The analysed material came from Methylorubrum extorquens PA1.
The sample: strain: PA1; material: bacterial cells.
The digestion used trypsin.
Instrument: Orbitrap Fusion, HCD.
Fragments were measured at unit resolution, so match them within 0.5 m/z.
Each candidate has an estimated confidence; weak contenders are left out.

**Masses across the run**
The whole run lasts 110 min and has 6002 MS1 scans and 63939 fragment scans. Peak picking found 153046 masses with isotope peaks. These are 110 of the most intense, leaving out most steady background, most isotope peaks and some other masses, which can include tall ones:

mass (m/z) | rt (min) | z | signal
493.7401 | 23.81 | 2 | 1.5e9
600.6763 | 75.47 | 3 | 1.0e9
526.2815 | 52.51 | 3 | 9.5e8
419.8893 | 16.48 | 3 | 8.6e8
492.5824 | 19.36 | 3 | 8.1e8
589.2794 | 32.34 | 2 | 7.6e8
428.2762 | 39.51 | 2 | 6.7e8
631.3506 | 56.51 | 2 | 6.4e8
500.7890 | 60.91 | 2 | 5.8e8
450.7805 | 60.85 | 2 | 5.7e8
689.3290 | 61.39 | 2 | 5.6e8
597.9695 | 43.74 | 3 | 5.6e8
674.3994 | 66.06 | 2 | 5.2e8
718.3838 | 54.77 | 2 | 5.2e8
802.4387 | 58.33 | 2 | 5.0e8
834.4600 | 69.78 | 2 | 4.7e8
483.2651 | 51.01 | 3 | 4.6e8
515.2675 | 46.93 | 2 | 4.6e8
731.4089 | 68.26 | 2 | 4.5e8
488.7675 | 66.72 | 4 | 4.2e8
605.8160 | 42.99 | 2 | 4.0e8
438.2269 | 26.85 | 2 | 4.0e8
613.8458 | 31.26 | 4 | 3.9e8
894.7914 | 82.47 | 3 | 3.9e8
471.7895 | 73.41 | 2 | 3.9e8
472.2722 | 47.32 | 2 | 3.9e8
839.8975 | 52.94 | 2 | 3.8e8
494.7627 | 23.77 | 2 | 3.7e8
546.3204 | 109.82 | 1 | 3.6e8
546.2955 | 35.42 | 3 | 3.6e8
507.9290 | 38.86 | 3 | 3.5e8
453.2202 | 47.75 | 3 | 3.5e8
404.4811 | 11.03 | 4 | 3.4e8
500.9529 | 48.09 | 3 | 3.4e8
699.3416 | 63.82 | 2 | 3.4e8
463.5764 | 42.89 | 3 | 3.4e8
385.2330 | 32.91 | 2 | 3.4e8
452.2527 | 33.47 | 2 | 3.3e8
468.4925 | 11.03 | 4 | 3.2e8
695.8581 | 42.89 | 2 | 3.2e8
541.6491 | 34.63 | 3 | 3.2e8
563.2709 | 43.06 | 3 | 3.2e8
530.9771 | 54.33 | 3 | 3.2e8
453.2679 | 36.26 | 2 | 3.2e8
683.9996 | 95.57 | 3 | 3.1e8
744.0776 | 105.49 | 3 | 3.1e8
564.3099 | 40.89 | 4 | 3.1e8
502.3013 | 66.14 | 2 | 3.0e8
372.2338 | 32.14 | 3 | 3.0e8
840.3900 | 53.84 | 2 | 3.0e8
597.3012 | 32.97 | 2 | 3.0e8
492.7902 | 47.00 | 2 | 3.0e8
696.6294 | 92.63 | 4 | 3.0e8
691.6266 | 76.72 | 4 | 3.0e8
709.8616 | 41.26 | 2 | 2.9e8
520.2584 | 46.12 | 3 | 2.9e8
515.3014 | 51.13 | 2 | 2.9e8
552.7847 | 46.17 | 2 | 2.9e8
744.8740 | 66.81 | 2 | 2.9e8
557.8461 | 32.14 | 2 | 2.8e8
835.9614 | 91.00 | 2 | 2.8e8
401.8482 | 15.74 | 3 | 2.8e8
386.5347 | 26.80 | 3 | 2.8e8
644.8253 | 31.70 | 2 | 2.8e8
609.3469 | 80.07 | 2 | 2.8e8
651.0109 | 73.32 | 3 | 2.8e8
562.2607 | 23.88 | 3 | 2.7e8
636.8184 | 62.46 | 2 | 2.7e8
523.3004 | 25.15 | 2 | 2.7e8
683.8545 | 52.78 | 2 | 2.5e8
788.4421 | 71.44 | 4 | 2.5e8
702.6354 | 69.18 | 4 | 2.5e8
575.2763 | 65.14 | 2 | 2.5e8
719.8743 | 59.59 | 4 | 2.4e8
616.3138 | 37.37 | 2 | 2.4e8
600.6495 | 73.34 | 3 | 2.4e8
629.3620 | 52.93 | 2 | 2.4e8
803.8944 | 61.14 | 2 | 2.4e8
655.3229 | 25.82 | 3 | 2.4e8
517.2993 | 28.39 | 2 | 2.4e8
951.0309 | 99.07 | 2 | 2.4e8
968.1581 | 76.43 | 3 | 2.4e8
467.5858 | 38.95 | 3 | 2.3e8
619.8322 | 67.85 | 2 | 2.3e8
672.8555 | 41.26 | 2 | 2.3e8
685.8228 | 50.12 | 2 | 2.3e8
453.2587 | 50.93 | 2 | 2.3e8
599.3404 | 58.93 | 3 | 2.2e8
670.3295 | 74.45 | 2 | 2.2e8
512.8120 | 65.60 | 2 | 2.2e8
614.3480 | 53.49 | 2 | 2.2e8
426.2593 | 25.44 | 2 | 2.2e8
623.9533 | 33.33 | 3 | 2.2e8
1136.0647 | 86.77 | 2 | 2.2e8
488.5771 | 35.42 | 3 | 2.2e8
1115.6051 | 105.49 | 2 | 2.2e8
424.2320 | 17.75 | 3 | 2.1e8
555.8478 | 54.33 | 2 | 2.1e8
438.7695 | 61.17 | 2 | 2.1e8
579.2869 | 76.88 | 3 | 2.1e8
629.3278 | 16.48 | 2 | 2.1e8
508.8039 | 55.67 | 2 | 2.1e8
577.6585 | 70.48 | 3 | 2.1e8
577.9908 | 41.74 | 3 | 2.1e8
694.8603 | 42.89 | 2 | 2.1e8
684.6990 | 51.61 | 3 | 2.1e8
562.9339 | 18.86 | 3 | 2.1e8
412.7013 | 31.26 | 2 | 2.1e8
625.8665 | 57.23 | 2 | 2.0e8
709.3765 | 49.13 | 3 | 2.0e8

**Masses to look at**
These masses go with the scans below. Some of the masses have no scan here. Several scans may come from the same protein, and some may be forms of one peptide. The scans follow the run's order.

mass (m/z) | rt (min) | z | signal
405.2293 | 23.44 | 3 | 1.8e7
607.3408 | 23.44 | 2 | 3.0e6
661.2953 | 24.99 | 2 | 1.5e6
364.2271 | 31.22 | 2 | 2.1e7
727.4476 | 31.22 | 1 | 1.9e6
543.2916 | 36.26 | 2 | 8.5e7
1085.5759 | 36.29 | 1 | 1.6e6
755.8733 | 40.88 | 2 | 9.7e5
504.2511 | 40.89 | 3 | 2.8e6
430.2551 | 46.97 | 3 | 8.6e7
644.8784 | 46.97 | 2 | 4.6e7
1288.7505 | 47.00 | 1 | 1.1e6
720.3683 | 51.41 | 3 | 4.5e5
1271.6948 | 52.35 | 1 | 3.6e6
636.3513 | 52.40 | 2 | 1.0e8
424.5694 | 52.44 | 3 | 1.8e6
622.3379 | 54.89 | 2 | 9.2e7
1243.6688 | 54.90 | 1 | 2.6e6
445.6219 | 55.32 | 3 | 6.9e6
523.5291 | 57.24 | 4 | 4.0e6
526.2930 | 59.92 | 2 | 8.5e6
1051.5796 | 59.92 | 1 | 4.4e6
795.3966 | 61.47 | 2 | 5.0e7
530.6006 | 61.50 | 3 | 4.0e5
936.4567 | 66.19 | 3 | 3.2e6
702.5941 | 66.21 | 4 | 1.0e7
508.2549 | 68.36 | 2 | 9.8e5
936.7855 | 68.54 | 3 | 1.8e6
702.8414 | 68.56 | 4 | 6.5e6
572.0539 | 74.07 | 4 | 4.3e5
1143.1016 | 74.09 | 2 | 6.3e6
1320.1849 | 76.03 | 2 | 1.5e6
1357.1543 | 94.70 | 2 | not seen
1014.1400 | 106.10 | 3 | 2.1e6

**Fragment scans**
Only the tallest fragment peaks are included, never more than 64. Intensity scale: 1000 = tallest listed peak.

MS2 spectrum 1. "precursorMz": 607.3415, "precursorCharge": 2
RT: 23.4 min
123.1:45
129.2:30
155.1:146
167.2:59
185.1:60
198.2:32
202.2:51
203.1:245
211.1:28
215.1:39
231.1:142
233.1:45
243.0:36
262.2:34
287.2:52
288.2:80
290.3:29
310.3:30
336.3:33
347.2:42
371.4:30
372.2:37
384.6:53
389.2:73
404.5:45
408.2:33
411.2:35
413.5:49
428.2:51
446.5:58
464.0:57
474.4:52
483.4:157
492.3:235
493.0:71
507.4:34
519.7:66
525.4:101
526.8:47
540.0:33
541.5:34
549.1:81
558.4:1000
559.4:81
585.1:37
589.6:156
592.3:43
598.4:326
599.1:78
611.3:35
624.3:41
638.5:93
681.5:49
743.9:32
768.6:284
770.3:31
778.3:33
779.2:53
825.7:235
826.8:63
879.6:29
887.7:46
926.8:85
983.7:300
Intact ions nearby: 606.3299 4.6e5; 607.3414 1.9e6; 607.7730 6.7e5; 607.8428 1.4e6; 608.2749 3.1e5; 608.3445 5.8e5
Possible peptides:
1. VMGTGPIPASRK (99%)
Peak identities: 558.4 = y5, 768.6 = y7, 825.7 = y8, 926.8 = y9, 983.7 = y10, 492.3 = y10^2+, 231.1 = b2, 288.2 = b3, 389.2 = b4, 446.5 = b5, 541.5 = y5-NH3, 483.4 = y10-H2O^2+, 549.1 = y11-H2O^2+, 371.4 = b4-H2O, 428.2 = b5-H2O, 525.4 = b6-H2O, 638.5 = b7-H2O, 203.1 = a2, 598.4 = precursor-H2O^2+, 559.4 = y5 iso1, 826.8 = y8 iso1

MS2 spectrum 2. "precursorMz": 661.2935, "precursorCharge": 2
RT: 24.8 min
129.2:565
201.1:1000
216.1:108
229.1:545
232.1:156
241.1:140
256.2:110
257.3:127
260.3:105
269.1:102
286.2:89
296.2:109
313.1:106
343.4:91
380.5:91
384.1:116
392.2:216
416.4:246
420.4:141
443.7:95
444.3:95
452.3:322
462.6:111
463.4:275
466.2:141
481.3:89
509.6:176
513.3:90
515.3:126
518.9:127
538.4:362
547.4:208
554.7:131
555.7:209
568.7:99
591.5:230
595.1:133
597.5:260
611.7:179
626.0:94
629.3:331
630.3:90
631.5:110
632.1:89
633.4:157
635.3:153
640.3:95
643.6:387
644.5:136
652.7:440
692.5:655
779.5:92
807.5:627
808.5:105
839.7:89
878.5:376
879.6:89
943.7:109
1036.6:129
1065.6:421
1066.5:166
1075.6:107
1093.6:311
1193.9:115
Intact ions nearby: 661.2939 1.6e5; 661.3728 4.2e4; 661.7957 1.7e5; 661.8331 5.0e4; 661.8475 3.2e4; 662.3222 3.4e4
Possible peptides:
1. DLGGTADTQAC(+57.02)GR (99%)
Peak identities: 232.1 = y2, 392.2 = y3, 463.4 = y4, 591.5 = y5, 692.5 = y6, 807.5 = y7, 878.5 = y8, 1036.6 = y10, 518.9 = y10^2+, 1093.6 = y11, 547.4 = y11^2+, 229.1 = b2, 286.2 = b3, 343.4 = b4, 444.3 = b5, 515.3 = b6, 1075.6 = y11-H2O, 201.1 = a2, 416.4 = a5, 652.7 = precursor-H2O^2+, 808.5 = y7 iso1, 879.6 = y8 iso1

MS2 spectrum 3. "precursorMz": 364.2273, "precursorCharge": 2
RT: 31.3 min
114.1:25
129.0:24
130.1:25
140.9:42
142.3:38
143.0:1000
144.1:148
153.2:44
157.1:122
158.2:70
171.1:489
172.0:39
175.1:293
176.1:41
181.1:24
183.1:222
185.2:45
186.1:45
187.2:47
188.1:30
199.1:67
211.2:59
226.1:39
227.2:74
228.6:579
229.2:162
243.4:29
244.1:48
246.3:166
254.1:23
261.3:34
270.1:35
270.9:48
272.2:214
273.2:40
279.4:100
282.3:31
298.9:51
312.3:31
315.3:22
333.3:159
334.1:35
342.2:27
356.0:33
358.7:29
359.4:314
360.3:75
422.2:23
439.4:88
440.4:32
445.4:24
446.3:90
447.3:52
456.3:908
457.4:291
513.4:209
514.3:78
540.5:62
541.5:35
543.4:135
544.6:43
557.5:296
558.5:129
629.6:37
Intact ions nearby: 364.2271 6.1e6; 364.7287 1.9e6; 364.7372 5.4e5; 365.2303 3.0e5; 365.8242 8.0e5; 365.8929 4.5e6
Possible peptides:
1. GITPLAR (99%)
Peak identities: 175.1 = y1, 246.3 = y2, 359.4 = y3, 456.3 = y4, 228.6 = y4^2+, 557.5 = y5, 279.4 = y5^2+, 171.1 = b2, 272.2 = b3, 157.1 = y1-H2O, 439.4 = y4-NH3, 153.2 = b2-H2O, 254.1 = b3-H2O, 143.0 = a2, 360.3 = y3 iso1, 440.4 = y4-NH3 iso1, 457.4 = y4 iso1, 558.5 = y5 iso1

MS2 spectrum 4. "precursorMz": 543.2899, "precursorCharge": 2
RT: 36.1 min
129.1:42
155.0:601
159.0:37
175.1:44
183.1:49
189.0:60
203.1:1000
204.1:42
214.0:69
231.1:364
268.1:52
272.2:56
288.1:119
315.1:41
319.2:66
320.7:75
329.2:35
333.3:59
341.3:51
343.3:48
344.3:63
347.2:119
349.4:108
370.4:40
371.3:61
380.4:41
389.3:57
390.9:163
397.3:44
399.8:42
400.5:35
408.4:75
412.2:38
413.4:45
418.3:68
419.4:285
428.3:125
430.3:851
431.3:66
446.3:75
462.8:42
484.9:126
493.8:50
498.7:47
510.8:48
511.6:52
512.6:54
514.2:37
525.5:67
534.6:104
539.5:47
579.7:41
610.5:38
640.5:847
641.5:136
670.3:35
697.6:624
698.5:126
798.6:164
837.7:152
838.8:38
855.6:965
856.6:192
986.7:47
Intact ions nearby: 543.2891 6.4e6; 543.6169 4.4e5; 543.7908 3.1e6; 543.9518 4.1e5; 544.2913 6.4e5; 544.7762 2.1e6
Relative to scan 1, the neutral mass is about 128.10 Da lighter. Shared peaks include that scan's b2, b3, b4 and b5. Moved by the same mass: that scan's y5 to 430.3 (y4 here), y7 to 640.5 (y6 here), y8 to 697.6 (y7 here), y9 to 798.6 (y8 here), y10 to 855.6 (y9 here).
Possible peptides:
1. VMGTGPIPASR (99%)
Peak identities: 175.1 = y1, 333.3 = y3, 430.3 = y4, 640.5 = y6, 697.6 = y7, 349.4 = y7^2+, 798.6 = y8, 399.8 = y8^2+, 855.6 = y9, 986.7 = y10, 231.1 = b2, 288.1 = b3, 389.3 = b4, 446.3 = b5, 412.2 = y4-H2O, 413.4 = y4-NH3, 390.9 = y8-H2O^2+, 837.7 = y9-H2O, 419.4 = y9-H2O^2+, 484.9 = y10-H2O^2+, 371.3 = b4-H2O, 428.3 = b5-H2O, 203.1 = a2, 534.6 = precursor-H2O^2+, 431.3 = y4 iso1, 641.5 = y6 iso1, 698.5 = y7 iso1, 838.8 = y9-H2O iso1, 856.6 = y9 iso1

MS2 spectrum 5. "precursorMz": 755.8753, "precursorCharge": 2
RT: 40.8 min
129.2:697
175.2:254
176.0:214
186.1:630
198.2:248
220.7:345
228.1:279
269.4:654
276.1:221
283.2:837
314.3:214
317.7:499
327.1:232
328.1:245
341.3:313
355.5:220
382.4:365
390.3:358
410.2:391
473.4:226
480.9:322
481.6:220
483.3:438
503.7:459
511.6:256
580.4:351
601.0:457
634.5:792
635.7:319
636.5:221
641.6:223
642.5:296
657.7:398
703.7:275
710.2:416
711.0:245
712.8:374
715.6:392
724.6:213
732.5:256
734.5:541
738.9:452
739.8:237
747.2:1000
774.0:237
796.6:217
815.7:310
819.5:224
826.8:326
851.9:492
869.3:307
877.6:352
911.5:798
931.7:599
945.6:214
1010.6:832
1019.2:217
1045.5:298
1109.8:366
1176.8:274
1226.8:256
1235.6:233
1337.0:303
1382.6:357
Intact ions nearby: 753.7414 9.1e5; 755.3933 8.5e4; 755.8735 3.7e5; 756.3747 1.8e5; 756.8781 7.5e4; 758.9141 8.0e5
Possible peptides:
1. KGDTVVDTDEYIR (99%)
Peak identities: 175.2 = y1, 580.4 = y4, 796.6 = y6, 911.5 = y7, 1010.6 = y8, 1109.8 = y9, 1382.6 = y12, 186.1 = b2, 715.6 = b7, 931.7 = b9, 283.2 = b3-H2O, 483.3 = b5-H2O, 473.4 = a5, 747.2 = precursor-H2O^2+

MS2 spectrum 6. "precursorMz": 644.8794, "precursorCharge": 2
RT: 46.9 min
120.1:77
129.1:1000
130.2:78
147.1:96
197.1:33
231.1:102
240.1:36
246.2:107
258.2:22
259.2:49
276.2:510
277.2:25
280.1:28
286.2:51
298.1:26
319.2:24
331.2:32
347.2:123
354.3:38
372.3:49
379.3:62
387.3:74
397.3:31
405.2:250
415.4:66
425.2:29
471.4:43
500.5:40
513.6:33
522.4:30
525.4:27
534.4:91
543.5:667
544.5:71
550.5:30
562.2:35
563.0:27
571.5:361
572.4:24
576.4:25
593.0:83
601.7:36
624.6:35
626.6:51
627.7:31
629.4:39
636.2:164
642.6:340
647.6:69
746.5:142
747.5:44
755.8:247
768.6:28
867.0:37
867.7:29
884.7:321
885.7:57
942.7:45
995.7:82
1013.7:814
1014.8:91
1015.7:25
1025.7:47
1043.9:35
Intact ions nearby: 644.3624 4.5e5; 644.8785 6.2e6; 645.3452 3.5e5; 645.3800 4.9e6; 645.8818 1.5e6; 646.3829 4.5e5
Possible peptides:
1. FKEEIVPVTVK (99%)
Peak identities: 147.1 = y1, 246.2 = y2, 347.2 = y3, 543.5 = y5, 642.6 = y6, 755.8 = y7, 884.7 = y8, 1013.7 = y9, 571.5 = y10^2+, 276.2 = b2, 405.2 = b3, 534.4 = b4, 647.6 = b5, 746.5 = b6, 942.7 = b8, 129.1 = y1-H2O, 525.4 = y5-H2O, 624.6 = y6-H2O, 867.7 = y8-NH3, 995.7 = y9-H2O, 258.2 = b2-H2O, 259.2 = b2-NH3, 387.3 = b3-H2O, 629.4 = b5-H2O, 1025.7 = b9-H2O, 636.2 = precursor-H2O^2+, 544.5 = y5 iso1, 747.5 = b6 iso1, 885.7 = y8 iso1, 1014.8 = y9 iso1

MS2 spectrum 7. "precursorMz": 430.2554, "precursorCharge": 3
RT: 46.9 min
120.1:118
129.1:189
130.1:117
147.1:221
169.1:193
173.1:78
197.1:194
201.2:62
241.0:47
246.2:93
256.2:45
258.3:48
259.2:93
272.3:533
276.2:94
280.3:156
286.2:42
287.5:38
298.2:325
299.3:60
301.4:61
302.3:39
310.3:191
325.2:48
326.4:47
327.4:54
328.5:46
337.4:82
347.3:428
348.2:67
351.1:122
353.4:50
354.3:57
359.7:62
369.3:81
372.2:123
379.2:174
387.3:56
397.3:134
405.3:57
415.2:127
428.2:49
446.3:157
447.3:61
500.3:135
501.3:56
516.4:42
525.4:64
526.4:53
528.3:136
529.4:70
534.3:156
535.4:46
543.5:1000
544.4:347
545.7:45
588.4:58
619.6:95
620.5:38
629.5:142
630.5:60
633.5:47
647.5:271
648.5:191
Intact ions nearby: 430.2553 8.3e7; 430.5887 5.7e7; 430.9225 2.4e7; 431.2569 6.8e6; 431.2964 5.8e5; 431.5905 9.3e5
The same neutral mass as scan 6, in a different charge state and at about the same time. Recurring here: scan 6's b2, b3, b4, b5, y1, y2, y3 and y5.
Possible peptides:
1. FKEEIVPVTVK (99%)
Peak identities: 147.1 = y1, 246.2 = y2, 347.3 = y3, 446.3 = y4, 543.5 = y5, 272.3 = y5^2+, 276.2 = b2, 405.3 = b3, 534.3 = b4, 647.5 = b5, 259.2 = b2-NH3, 120.1 = Imm-F, 447.3 = y4 iso1, 535.4 = b4 iso1, 544.4 = y5 iso1

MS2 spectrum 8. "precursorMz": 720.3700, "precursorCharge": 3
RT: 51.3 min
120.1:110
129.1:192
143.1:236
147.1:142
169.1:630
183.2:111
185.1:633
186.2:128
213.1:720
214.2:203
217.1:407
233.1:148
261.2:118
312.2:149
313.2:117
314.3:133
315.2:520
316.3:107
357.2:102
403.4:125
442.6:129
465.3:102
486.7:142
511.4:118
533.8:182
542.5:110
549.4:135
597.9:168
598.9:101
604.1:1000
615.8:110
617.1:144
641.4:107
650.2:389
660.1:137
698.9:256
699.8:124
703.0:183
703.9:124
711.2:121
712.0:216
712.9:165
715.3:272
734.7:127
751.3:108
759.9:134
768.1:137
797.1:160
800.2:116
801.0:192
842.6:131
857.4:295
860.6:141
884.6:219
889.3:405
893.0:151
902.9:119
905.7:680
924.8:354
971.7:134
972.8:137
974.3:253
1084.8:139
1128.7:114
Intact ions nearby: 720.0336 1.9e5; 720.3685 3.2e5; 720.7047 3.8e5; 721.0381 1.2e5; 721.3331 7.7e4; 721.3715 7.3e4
Possible peptides:
1. VIVAGGQESM(+15.99)SLSPHAQYLR (99%)
Peak identities: 650.2 = y5, 660.1 = y11^2+, 768.1 = y13^2+, 860.6 = y15^2+, 889.3 = y16^2+, 924.8 = y17^2+, 974.3 = y18^2+, 213.1 = b2, 312.2 = b3, 185.1 = a2

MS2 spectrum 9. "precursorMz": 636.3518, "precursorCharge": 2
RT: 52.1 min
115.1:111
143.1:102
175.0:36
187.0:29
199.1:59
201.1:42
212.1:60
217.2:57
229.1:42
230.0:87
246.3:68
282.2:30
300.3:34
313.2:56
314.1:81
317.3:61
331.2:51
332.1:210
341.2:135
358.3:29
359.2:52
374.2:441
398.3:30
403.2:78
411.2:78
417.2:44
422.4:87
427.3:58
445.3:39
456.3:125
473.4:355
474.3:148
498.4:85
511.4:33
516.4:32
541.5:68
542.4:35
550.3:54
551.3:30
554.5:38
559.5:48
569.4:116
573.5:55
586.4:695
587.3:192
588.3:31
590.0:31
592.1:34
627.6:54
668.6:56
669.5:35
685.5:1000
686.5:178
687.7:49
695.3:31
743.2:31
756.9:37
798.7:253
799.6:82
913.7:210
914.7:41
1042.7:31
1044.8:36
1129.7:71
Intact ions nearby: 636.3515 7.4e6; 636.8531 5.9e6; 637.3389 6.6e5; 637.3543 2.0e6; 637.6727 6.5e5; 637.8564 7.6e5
Possible peptides:
1. AASEDIVIVGAAR (99%)
Peak identities: 246.3 = y2, 317.3 = y3, 374.2 = y4, 473.4 = y5, 586.4 = y6, 685.5 = y7, 798.7 = y8, 913.7 = y9, 1042.7 = y10, 1129.7 = y11, 143.1 = b2, 230.0 = b3, 359.2 = b4, 474.3 = b5, 300.3 = y3-NH3, 212.1 = b3-H2O, 341.2 = b4-H2O, 115.1 = a2, 331.2 = a4, 456.3 = y5-NH3 or b5-H2O, 569.4 = y6-NH3 or b6-H2O, 627.6 = precursor-H2O^2+, 686.5 = y7 iso1, 914.7 = y9 iso1

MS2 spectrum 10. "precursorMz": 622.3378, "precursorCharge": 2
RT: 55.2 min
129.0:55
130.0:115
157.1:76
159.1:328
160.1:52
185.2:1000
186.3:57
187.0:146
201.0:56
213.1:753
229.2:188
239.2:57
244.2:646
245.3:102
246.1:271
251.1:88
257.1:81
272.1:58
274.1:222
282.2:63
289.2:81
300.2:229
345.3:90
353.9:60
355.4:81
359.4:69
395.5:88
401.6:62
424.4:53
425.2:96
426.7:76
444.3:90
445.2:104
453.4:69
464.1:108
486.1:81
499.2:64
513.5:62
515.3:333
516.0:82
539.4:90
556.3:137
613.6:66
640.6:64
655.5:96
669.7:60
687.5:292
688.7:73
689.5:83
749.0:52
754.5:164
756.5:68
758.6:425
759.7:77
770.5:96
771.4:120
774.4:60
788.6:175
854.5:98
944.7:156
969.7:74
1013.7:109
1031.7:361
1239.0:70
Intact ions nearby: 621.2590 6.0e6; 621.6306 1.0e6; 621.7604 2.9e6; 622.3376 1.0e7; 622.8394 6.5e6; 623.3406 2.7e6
Possible peptides:
1. IVSWATAGVDPK (99%)
Peak identities: 244.2 = y2, 359.4 = y3, 515.3 = y5, 687.5 = y7, 758.6 = y8, 944.7 = y9, 1031.7 = y10, 213.1 = b2, 300.2 = b3, 486.1 = b4, 130.0 = y1-NH3, 282.2 = b3-H2O, 539.4 = b5-H2O, 640.6 = b6-H2O, 185.2 = a2, 272.1 = a3, 613.6 = precursor-H2O^2+, 159.1 = Imm-W, 759.7 = y8 iso1

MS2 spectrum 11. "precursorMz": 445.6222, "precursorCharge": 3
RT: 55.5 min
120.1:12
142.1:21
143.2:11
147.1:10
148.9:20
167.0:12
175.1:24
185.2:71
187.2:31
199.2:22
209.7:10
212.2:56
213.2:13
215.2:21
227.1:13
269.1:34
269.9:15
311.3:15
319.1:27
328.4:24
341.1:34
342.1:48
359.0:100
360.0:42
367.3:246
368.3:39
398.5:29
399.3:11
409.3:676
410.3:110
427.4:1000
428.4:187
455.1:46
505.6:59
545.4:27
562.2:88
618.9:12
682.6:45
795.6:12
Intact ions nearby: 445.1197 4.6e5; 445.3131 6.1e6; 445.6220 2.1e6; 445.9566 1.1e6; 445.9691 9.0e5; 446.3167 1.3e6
Possible peptides:
1. VLITLLHELKR (99%)
Peak identities: 175.1 = y1, 545.4 = y4, 682.6 = y5, 342.1 = y5^2+, 795.6 = y6, 455.1 = y7^2+, 505.6 = y8^2+, 562.2 = y9^2+, 427.4 = b4, 409.3 = b4-H2O, 185.2 = a2, 410.3 = b4-H2O iso1, 428.4 = b4 iso1

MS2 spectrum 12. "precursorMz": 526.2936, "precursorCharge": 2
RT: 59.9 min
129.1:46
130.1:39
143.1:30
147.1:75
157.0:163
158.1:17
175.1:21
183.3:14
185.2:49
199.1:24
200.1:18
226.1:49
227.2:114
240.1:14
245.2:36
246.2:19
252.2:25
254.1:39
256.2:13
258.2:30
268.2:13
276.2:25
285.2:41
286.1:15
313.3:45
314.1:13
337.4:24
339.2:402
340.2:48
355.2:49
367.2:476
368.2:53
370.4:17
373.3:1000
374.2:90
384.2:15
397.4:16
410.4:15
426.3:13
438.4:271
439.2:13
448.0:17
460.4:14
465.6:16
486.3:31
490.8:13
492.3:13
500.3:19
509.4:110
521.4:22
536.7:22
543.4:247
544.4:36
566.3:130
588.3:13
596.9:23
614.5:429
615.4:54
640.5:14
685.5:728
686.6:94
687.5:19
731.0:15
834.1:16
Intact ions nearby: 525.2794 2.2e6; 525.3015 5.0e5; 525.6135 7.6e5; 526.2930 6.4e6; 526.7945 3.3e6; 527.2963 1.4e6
Possible peptides:
1. (-17.03)-QAAIAAGIPEK (99%)
Peak identities: 147.1 = y1, 276.2 = y2, 373.3 = y3, 486.3 = y4, 543.4 = y5, 614.5 = y6, 685.5 = y7, 254.1 = b3, 367.2 = b4, 438.4 = b5, 509.4 = b6, 566.3 = b7, 258.2 = y2-H2O, 355.2 = y3-H2O, 226.1 = a3, 339.2 = a4, 368.2 = b4 iso1, 374.2 = y3 iso1, 439.2 = b5 iso1, 544.4 = y5 iso1, 615.4 = y6 iso1, 686.6 = y7 iso1

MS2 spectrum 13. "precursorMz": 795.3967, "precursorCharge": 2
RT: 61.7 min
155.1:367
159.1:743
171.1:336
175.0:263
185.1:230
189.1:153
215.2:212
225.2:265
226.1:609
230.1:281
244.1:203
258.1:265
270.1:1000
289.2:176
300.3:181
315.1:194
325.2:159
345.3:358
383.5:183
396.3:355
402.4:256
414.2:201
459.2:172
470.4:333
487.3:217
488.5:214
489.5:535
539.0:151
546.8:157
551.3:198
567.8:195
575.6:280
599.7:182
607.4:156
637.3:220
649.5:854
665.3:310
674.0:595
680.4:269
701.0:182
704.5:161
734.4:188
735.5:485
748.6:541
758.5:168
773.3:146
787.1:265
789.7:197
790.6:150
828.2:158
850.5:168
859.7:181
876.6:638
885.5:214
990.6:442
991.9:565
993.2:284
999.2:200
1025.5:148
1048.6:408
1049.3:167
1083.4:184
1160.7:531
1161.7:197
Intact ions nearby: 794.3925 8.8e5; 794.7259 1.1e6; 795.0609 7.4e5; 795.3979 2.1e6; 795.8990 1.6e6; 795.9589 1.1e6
Possible peptides:
1. ATAWGLNQVC(+57.02)GSGLR (99%)
Peak identities: 345.3 = y3, 489.5 = y5, 649.5 = y6, 748.6 = y7, 876.6 = y8, 990.6 = y9, 1160.7 = y11, 674.0 = y12^2+, 487.3 = b5, 402.4 = a4, 159.1 = Imm-W, 1161.7 = y11 iso1

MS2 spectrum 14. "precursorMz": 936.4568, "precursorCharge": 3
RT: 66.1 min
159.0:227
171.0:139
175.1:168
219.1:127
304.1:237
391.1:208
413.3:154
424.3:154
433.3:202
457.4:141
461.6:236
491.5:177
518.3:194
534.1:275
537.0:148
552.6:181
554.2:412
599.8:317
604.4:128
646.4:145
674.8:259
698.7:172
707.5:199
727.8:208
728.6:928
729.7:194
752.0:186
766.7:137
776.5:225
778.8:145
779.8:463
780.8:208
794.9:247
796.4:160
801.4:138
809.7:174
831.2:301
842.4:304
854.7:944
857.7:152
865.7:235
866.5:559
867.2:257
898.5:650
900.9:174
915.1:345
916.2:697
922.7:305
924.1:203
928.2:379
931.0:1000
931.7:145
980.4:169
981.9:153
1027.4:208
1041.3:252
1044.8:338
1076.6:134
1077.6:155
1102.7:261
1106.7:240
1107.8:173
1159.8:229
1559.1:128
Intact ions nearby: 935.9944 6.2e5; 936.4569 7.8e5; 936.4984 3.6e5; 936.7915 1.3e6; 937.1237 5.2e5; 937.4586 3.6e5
Possible peptides:
1. DMGWDDEKVNVNGGAIAIGHPIGASGAR (99%)
Peak identities: 175.1 = y1, 461.6 = y5, 518.3 = y6, 728.6 = y8, 865.7 = y9, 922.7 = y10, 1106.7 = y12, 554.2 = y12^2+, 674.8 = y15^2+, 809.7 = y18^2+, 866.5 = y19^2+, 916.2 = y20^2+, 980.4 = y21^2+, 1044.8 = y22^2+, 1159.8 = y24^2+, 854.7 = y26^3+, 898.5 = y27^3+, 1076.6 = b9, 794.9 = b15^2+, 857.7 = y19-H2O^2+, 159.0 = Imm-W, 729.7 = y8 iso1, 1107.8 = y12 iso1

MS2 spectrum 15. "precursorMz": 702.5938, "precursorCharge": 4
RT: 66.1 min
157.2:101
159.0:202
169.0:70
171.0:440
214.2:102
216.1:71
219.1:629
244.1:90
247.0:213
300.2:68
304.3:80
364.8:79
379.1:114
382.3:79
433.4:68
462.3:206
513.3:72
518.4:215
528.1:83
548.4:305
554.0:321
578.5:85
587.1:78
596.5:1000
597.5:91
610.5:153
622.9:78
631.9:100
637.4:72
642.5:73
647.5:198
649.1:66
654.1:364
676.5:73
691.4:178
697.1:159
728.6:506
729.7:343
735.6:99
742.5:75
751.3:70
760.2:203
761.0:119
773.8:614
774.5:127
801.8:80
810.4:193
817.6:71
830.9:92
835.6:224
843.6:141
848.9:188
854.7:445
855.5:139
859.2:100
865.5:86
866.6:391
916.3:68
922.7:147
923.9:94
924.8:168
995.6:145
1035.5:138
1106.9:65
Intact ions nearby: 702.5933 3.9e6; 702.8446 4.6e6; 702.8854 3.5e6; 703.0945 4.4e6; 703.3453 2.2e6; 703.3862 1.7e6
The same neutral mass as scan 14, in a different charge state and at about the same time. The peaks in common include scan 14's y8, y9, y10, y12, y12^2+, y19^2+, y20^2+ and y26^3+.
Possible peptides:
1. DMGWDDEKVNVNGGAIAIGHPIGASGAR (99%)
Peak identities: 518.4 = y6, 728.6 = y8, 364.8 = y8^2+, 865.5 = y9, 433.4 = y9^2+, 922.7 = y10, 1106.9 = y12, 554.0 = y12^2+, 610.5 = y13^2+, 760.2 = y17^2+, 866.6 = y19^2+, 578.5 = y19^3+, 916.3 = y20^2+, 654.1 = y21^3+, 697.1 = y22^3+, 773.8 = y24^3+, 854.7 = y26^3+, 304.3 = b3, 157.2 = y1-H2O, 219.1 = a2

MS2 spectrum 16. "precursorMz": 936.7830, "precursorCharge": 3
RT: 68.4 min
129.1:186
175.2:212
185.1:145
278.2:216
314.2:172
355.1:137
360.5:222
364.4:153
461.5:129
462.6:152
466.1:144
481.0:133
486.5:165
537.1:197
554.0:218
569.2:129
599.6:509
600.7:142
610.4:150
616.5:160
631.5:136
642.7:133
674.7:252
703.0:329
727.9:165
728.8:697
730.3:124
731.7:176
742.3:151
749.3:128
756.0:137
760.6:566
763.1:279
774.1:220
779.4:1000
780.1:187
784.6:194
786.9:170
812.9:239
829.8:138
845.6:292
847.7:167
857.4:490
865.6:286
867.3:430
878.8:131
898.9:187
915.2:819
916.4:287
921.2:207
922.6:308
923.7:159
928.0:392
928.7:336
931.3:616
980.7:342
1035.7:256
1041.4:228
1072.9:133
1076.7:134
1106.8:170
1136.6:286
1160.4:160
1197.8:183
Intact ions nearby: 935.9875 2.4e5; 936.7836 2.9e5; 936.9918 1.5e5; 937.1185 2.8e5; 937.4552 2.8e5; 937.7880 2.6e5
Against scan 14, the neutral mass is about 0.98 Da heavier. Shared peaks include that scan's y8, y9, y10, y12, y12^2+, y15^2+, y21^2+ and y27^3+.
Possible peptides:
1. DMGWDDEKVNVN(+0.98)GGAIAIGHPIGASGAR (90%)
Peak identities: 175.2 = y1, 461.5 = y5, 631.5 = y7, 728.8 = y8, 865.6 = y9, 922.6 = y10, 1035.7 = y11, 1106.8 = y12, 554.0 = y12^2+, 610.4 = y13^2+, 674.7 = y15^2+, 760.6 = y17^2+, 867.3 = y19^2+, 980.7 = y21^2+, 1160.4 = y24^2+, 774.1 = y24^3+, 898.9 = y27^3+, 1076.7 = b9, 731.7 = b13^2+, 1041.4 = b20^2+, 847.7 = y9-H2O, 703.0 = y16^2+ or b12^2+, 923.7 = y10 iso1

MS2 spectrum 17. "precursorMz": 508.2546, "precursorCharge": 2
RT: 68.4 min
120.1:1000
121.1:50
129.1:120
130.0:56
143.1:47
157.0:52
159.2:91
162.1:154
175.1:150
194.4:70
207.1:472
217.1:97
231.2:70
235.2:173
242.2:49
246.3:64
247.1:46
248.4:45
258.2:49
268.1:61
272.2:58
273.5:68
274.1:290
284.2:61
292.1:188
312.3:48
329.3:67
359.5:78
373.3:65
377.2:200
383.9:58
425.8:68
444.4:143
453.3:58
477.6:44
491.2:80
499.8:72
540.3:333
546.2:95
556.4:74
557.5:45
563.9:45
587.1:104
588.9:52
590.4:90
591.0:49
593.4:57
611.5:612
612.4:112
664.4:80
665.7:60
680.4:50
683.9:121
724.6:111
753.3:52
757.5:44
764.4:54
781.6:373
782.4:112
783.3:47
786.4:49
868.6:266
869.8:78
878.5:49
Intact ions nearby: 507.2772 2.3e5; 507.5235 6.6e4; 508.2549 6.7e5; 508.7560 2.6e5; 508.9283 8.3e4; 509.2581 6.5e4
Possible peptides:
1. FSGLASFMR (99%)
Peak identities: 175.1 = y1, 453.3 = y3, 540.3 = y4, 611.5 = y5, 724.6 = y6, 781.6 = y7, 868.6 = y8, 235.2 = b2, 292.1 = b3, 593.4 = y5-H2O, 217.1 = b2-H2O, 274.1 = b3-H2O, 207.1 = a2, 612.4 = y5 iso1, 782.4 = y7 iso1, 869.8 = y8 iso1

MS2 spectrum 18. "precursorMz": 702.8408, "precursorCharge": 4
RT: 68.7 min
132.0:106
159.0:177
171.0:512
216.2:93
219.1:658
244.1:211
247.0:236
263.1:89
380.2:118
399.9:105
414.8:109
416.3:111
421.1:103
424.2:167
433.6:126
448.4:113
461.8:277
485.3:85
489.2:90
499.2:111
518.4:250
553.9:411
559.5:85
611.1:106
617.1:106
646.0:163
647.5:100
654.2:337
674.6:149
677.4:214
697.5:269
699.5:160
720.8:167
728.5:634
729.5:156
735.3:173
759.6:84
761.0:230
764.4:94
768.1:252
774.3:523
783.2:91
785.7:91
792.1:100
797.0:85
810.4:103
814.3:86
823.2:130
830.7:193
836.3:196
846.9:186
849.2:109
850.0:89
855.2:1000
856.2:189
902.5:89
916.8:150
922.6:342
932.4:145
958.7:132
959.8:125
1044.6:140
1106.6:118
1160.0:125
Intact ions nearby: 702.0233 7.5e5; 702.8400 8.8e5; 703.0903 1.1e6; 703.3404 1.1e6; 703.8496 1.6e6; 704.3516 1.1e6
Same neutral mass as scan 16, at another charge and at about the same time. The peaks in common include that scan's y8, y10, y12, y12^2+ and y15^2+.
Possible peptides:
1. DMGWDDEKVNVN(+0.98)GGAIAIGHPIGASGAR (75%)
2. DMGWDDEKVN(+0.98)VNGGAIAIGHPIGASGAR (20%)
The peaks do not settle the modification site.
Peak identities (first sequence): 518.4 = y6, 728.5 = y8, 433.6 = y9^2+, 922.6 = y10, 1106.6 = y12, 553.9 = y12^2+, 646.0 = y14^2+, 674.6 = y15^2+, 810.4 = y18^2+, 916.8 = y20^2+, 654.2 = y21^3+, 247.0 = b2, 489.2 = b8^2+, 219.1 = a2, 855.2 = y26^3+ or b26^3+, 159.0 = Imm-W, 729.5 = y8 iso1

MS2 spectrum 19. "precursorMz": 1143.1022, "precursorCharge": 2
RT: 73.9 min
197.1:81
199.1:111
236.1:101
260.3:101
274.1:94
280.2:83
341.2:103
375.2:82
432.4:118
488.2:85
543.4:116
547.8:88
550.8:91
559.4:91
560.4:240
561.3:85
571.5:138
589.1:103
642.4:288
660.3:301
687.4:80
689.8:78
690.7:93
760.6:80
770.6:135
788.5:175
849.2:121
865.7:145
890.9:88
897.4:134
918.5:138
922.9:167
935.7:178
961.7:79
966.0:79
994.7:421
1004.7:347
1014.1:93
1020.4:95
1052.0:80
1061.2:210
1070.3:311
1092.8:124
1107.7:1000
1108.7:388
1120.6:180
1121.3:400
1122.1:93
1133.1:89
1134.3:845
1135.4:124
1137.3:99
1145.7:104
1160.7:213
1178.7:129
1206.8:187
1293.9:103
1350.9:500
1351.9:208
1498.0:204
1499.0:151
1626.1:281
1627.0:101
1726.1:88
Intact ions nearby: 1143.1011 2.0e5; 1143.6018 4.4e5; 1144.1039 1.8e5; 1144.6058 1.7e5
Possible peptides:
1. TPVGSFAGAFGSVPAHELGATAIK (99%)
Peak identities: 260.3 = y2, 432.4 = y4, 560.4 = y6, 1107.7 = y11, 1206.8 = y12, 1293.9 = y13, 1350.9 = y14, 1498.0 = y15, 1626.1 = y17, 849.2 = y18^2+, 922.9 = y19^2+, 966.0 = y20^2+, 994.7 = y21^2+, 1092.8 = y23^2+, 199.1 = b2, 660.3 = b7, 788.5 = b9, 935.7 = b10, 1178.7 = b13, 1726.1 = b18, 1070.3 = b23^2+, 543.4 = y6-NH3, 280.2 = b3-H2O, 571.5 = b6-H2O, 642.4 = b7-H2O, 770.6 = b9-H2O, 1160.7 = b13-H2O, 1004.7 = b22-H2O^2+, 760.6 = a9, 1134.3 = precursor-H2O^2+, 561.3 = y6 iso1, 1108.7 = y11 iso1, 1351.9 = y14 iso1, 1499.0 = y15 iso1, 1627.0 = y17 iso1

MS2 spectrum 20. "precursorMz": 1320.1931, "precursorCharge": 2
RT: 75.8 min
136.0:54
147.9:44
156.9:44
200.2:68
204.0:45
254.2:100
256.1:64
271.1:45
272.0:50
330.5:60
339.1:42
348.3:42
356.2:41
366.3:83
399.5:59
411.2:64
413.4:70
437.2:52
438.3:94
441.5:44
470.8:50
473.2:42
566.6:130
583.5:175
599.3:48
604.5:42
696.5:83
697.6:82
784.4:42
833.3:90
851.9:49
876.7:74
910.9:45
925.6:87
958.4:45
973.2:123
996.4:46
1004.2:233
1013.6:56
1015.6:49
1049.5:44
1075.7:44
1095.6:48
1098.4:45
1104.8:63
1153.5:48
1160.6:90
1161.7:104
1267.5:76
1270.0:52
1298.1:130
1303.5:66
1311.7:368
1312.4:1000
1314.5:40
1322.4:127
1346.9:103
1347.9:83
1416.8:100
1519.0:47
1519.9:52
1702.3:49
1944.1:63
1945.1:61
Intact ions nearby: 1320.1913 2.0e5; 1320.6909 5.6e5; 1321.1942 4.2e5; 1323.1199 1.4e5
Possible peptides:
1. QAAIAAGIPEKATAWGLNQVC(+57.02)GSGLR (90%)
Peak identities: 876.7 = y8, 1160.6 = y11, 1346.9 = y12, 1944.1 = y18, 200.2 = b2, 583.5 = b7, 696.5 = b8, 254.2 = b3-NH3, 366.3 = b4-H2O, 437.2 = b5-H2O, 438.3 = b5-NH3, 566.6 = b7-NH3, 1519.9 = b16-NH3, 1347.9 = y12 iso1, 1945.1 = y18 iso1

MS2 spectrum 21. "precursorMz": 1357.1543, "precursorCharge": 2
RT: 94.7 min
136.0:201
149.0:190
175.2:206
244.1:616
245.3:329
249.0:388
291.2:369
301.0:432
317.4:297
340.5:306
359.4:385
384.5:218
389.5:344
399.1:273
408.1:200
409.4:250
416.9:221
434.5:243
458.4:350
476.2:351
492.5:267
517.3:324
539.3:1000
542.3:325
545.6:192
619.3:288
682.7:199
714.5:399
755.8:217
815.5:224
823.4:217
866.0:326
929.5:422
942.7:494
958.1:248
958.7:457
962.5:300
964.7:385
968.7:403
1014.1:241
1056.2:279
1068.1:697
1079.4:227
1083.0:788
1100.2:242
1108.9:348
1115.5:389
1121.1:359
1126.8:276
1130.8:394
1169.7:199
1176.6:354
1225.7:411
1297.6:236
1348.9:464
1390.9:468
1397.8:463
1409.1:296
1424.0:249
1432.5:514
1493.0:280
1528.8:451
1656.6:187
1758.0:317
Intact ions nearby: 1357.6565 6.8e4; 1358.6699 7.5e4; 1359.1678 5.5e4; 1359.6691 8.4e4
Possible peptides: none found

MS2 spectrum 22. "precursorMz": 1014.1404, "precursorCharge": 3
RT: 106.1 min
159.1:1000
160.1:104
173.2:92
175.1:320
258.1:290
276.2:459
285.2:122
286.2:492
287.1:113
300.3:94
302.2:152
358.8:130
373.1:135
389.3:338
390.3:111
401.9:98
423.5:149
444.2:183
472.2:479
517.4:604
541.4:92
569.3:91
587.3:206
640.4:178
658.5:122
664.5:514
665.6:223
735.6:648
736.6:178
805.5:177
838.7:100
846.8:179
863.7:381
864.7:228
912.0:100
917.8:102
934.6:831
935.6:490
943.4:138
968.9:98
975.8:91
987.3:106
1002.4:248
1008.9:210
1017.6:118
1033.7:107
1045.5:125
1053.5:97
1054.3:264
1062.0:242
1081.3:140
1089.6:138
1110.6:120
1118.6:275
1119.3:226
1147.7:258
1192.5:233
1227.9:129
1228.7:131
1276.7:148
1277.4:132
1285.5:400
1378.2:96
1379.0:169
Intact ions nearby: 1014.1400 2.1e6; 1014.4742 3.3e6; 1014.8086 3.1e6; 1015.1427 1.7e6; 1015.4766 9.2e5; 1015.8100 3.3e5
Possible peptides:
1. DGLWDAFNGYHMGQTAENVAQAFQLTR (99%)
Peak identities: 175.1 = y1, 276.2 = y2, 389.3 = y3, 517.4 = y4, 664.5 = y5, 735.6 = y6, 863.7 = y7, 934.6 = y8, 1033.7 = y9, 1147.7 = y10, 1276.7 = y11, 1118.6 = y20^2+, 1192.5 = y21^2+, 1227.9 = y22^2+, 1285.5 = y23^2+, 1378.2 = y24^2+, 173.2 = b2, 286.2 = b3, 472.2 = b4, 587.3 = b5, 658.5 = b6, 805.5 = b7, 1054.3 = b19^2+, 1089.6 = b20^2+, 569.3 = b5-H2O, 640.4 = b6-H2O, 159.1 = Imm-W, 390.3 = y3 iso1, 665.6 = y5 iso1, 736.6 = y6 iso1, 864.7 = y7 iso1, 935.6 = y8 iso1

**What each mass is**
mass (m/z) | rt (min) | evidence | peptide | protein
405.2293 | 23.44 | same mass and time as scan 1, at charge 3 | VMGTGPIPASRK | Beta-ketothiolase (A0AAX3WAP5)
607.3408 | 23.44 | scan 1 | VMGTGPIPASRK | Beta-ketothiolase (A0AAX3WAP5)
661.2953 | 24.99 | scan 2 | DLGGTADTQAC(+57.02)GR | ttuC
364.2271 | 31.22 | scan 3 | GITPLAR | Beta-ketothiolase (A0AAX3WAP5)
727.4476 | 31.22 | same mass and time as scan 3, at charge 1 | GITPLAR | Beta-ketothiolase (A0AAX3WAP5)
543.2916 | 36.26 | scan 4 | VMGTGPIPASR | Beta-ketothiolase (A0AAX3WAP5)
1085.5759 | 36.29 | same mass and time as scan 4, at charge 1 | VMGTGPIPASR | Beta-ketothiolase (A0AAX3WAP5)
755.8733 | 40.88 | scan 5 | KGDTVVDTDEYIR | Beta-ketothiolase (A0AAX3WAP5)
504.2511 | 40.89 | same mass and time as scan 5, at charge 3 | KGDTVVDTDEYIR | Beta-ketothiolase (A0AAX3WAP5)
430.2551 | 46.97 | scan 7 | FKEEIVPVTVK | Beta-ketothiolase (A0AAX3WAP5)
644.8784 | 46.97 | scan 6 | FKEEIVPVTVK | Beta-ketothiolase (A0AAX3WAP5)
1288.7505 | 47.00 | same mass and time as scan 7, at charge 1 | FKEEIVPVTVK | Beta-ketothiolase (A0AAX3WAP5)
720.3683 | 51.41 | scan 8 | VIVAGGQESM(+15.99)SLSPHAQYLR | Beta-ketothiolase (A0AAX3WAP5)
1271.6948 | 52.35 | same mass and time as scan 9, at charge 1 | AASEDIVIVGAAR | Beta-ketothiolase (A0AAX3WAP5)
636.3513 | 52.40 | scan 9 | AASEDIVIVGAAR | Beta-ketothiolase (A0AAX3WAP5)
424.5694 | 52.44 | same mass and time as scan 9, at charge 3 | AASEDIVIVGAAR | Beta-ketothiolase (A0AAX3WAP5)
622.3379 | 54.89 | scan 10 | IVSWATAGVDPK | Beta-ketothiolase (A0AAX3WAP5)
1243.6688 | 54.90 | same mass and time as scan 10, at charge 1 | IVSWATAGVDPK | Beta-ketothiolase (A0AAX3WAP5)
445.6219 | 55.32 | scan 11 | VLITLLHELKR | Beta-ketothiolase (A0AAX3WAP5)
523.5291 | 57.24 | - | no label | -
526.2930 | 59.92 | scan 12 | (-17.03)-QAAIAAGIPEK | Beta-ketothiolase (A0AAX3WAP5)
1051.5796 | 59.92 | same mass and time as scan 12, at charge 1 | (-17.03)-QAAIAAGIPEK | Beta-ketothiolase (A0AAX3WAP5)
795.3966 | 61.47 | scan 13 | ATAWGLNQVC(+57.02)GSGLR | Beta-ketothiolase (A0AAX3WAP5)
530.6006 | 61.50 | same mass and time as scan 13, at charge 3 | ATAWGLNQVC(+57.02)GSGLR | Beta-ketothiolase (A0AAX3WAP5)
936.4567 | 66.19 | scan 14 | DMGWDDEKVNVNGGAIAIGHPIGASGAR | Beta-ketothiolase (A0AAX3WAP5)
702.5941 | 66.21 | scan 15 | DMGWDDEKVNVNGGAIAIGHPIGASGAR | Beta-ketothiolase (A0AAX3WAP5)
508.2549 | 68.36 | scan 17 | FSGLASFMR | speB
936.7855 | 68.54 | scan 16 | DMGWDDEKVNVN(+0.98)GGAIAIGHPIGASGAR | Beta-ketothiolase (A0AAX3WAP5)
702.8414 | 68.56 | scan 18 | DMGWDDEKVNVN(+0.98)GGAIAIGHPIGASGAR (site uncertain) | Beta-ketothiolase (A0AAX3WAP5)
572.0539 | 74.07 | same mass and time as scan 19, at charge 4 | TPVGSFAGAFGSVPAHELGATAIK | Beta-ketothiolase (A0AAX3WAP5)
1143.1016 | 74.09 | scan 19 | TPVGSFAGAFGSVPAHELGATAIK | Beta-ketothiolase (A0AAX3WAP5)
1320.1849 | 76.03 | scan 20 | QAAIAAGIPEKATAWGLNQVC(+57.02)GSGLR | Beta-ketothiolase (A0AAX3WAP5)
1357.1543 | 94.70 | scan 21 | no label | -
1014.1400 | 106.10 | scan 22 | DGLWDAFNGYHMGQTAENVAQAFQLTR | Beta-ketothiolase (A0AAX3WAP5)

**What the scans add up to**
- Scans 1, 3, 4, 5, 6, 7, 8, 9, 10, 11, 12, 13, 14, 15, 16, 18, 19, 20 and 22: 15 peptides of Beta-ketothiolase (KEC54_19050, A0AAX3WAP5, Methylorubrum extorquens). These scans cover residues 2-38, 71-96, 112-131, 148-174, 197-207, 210-222, 270-300 and 331-369 of its 394 residues.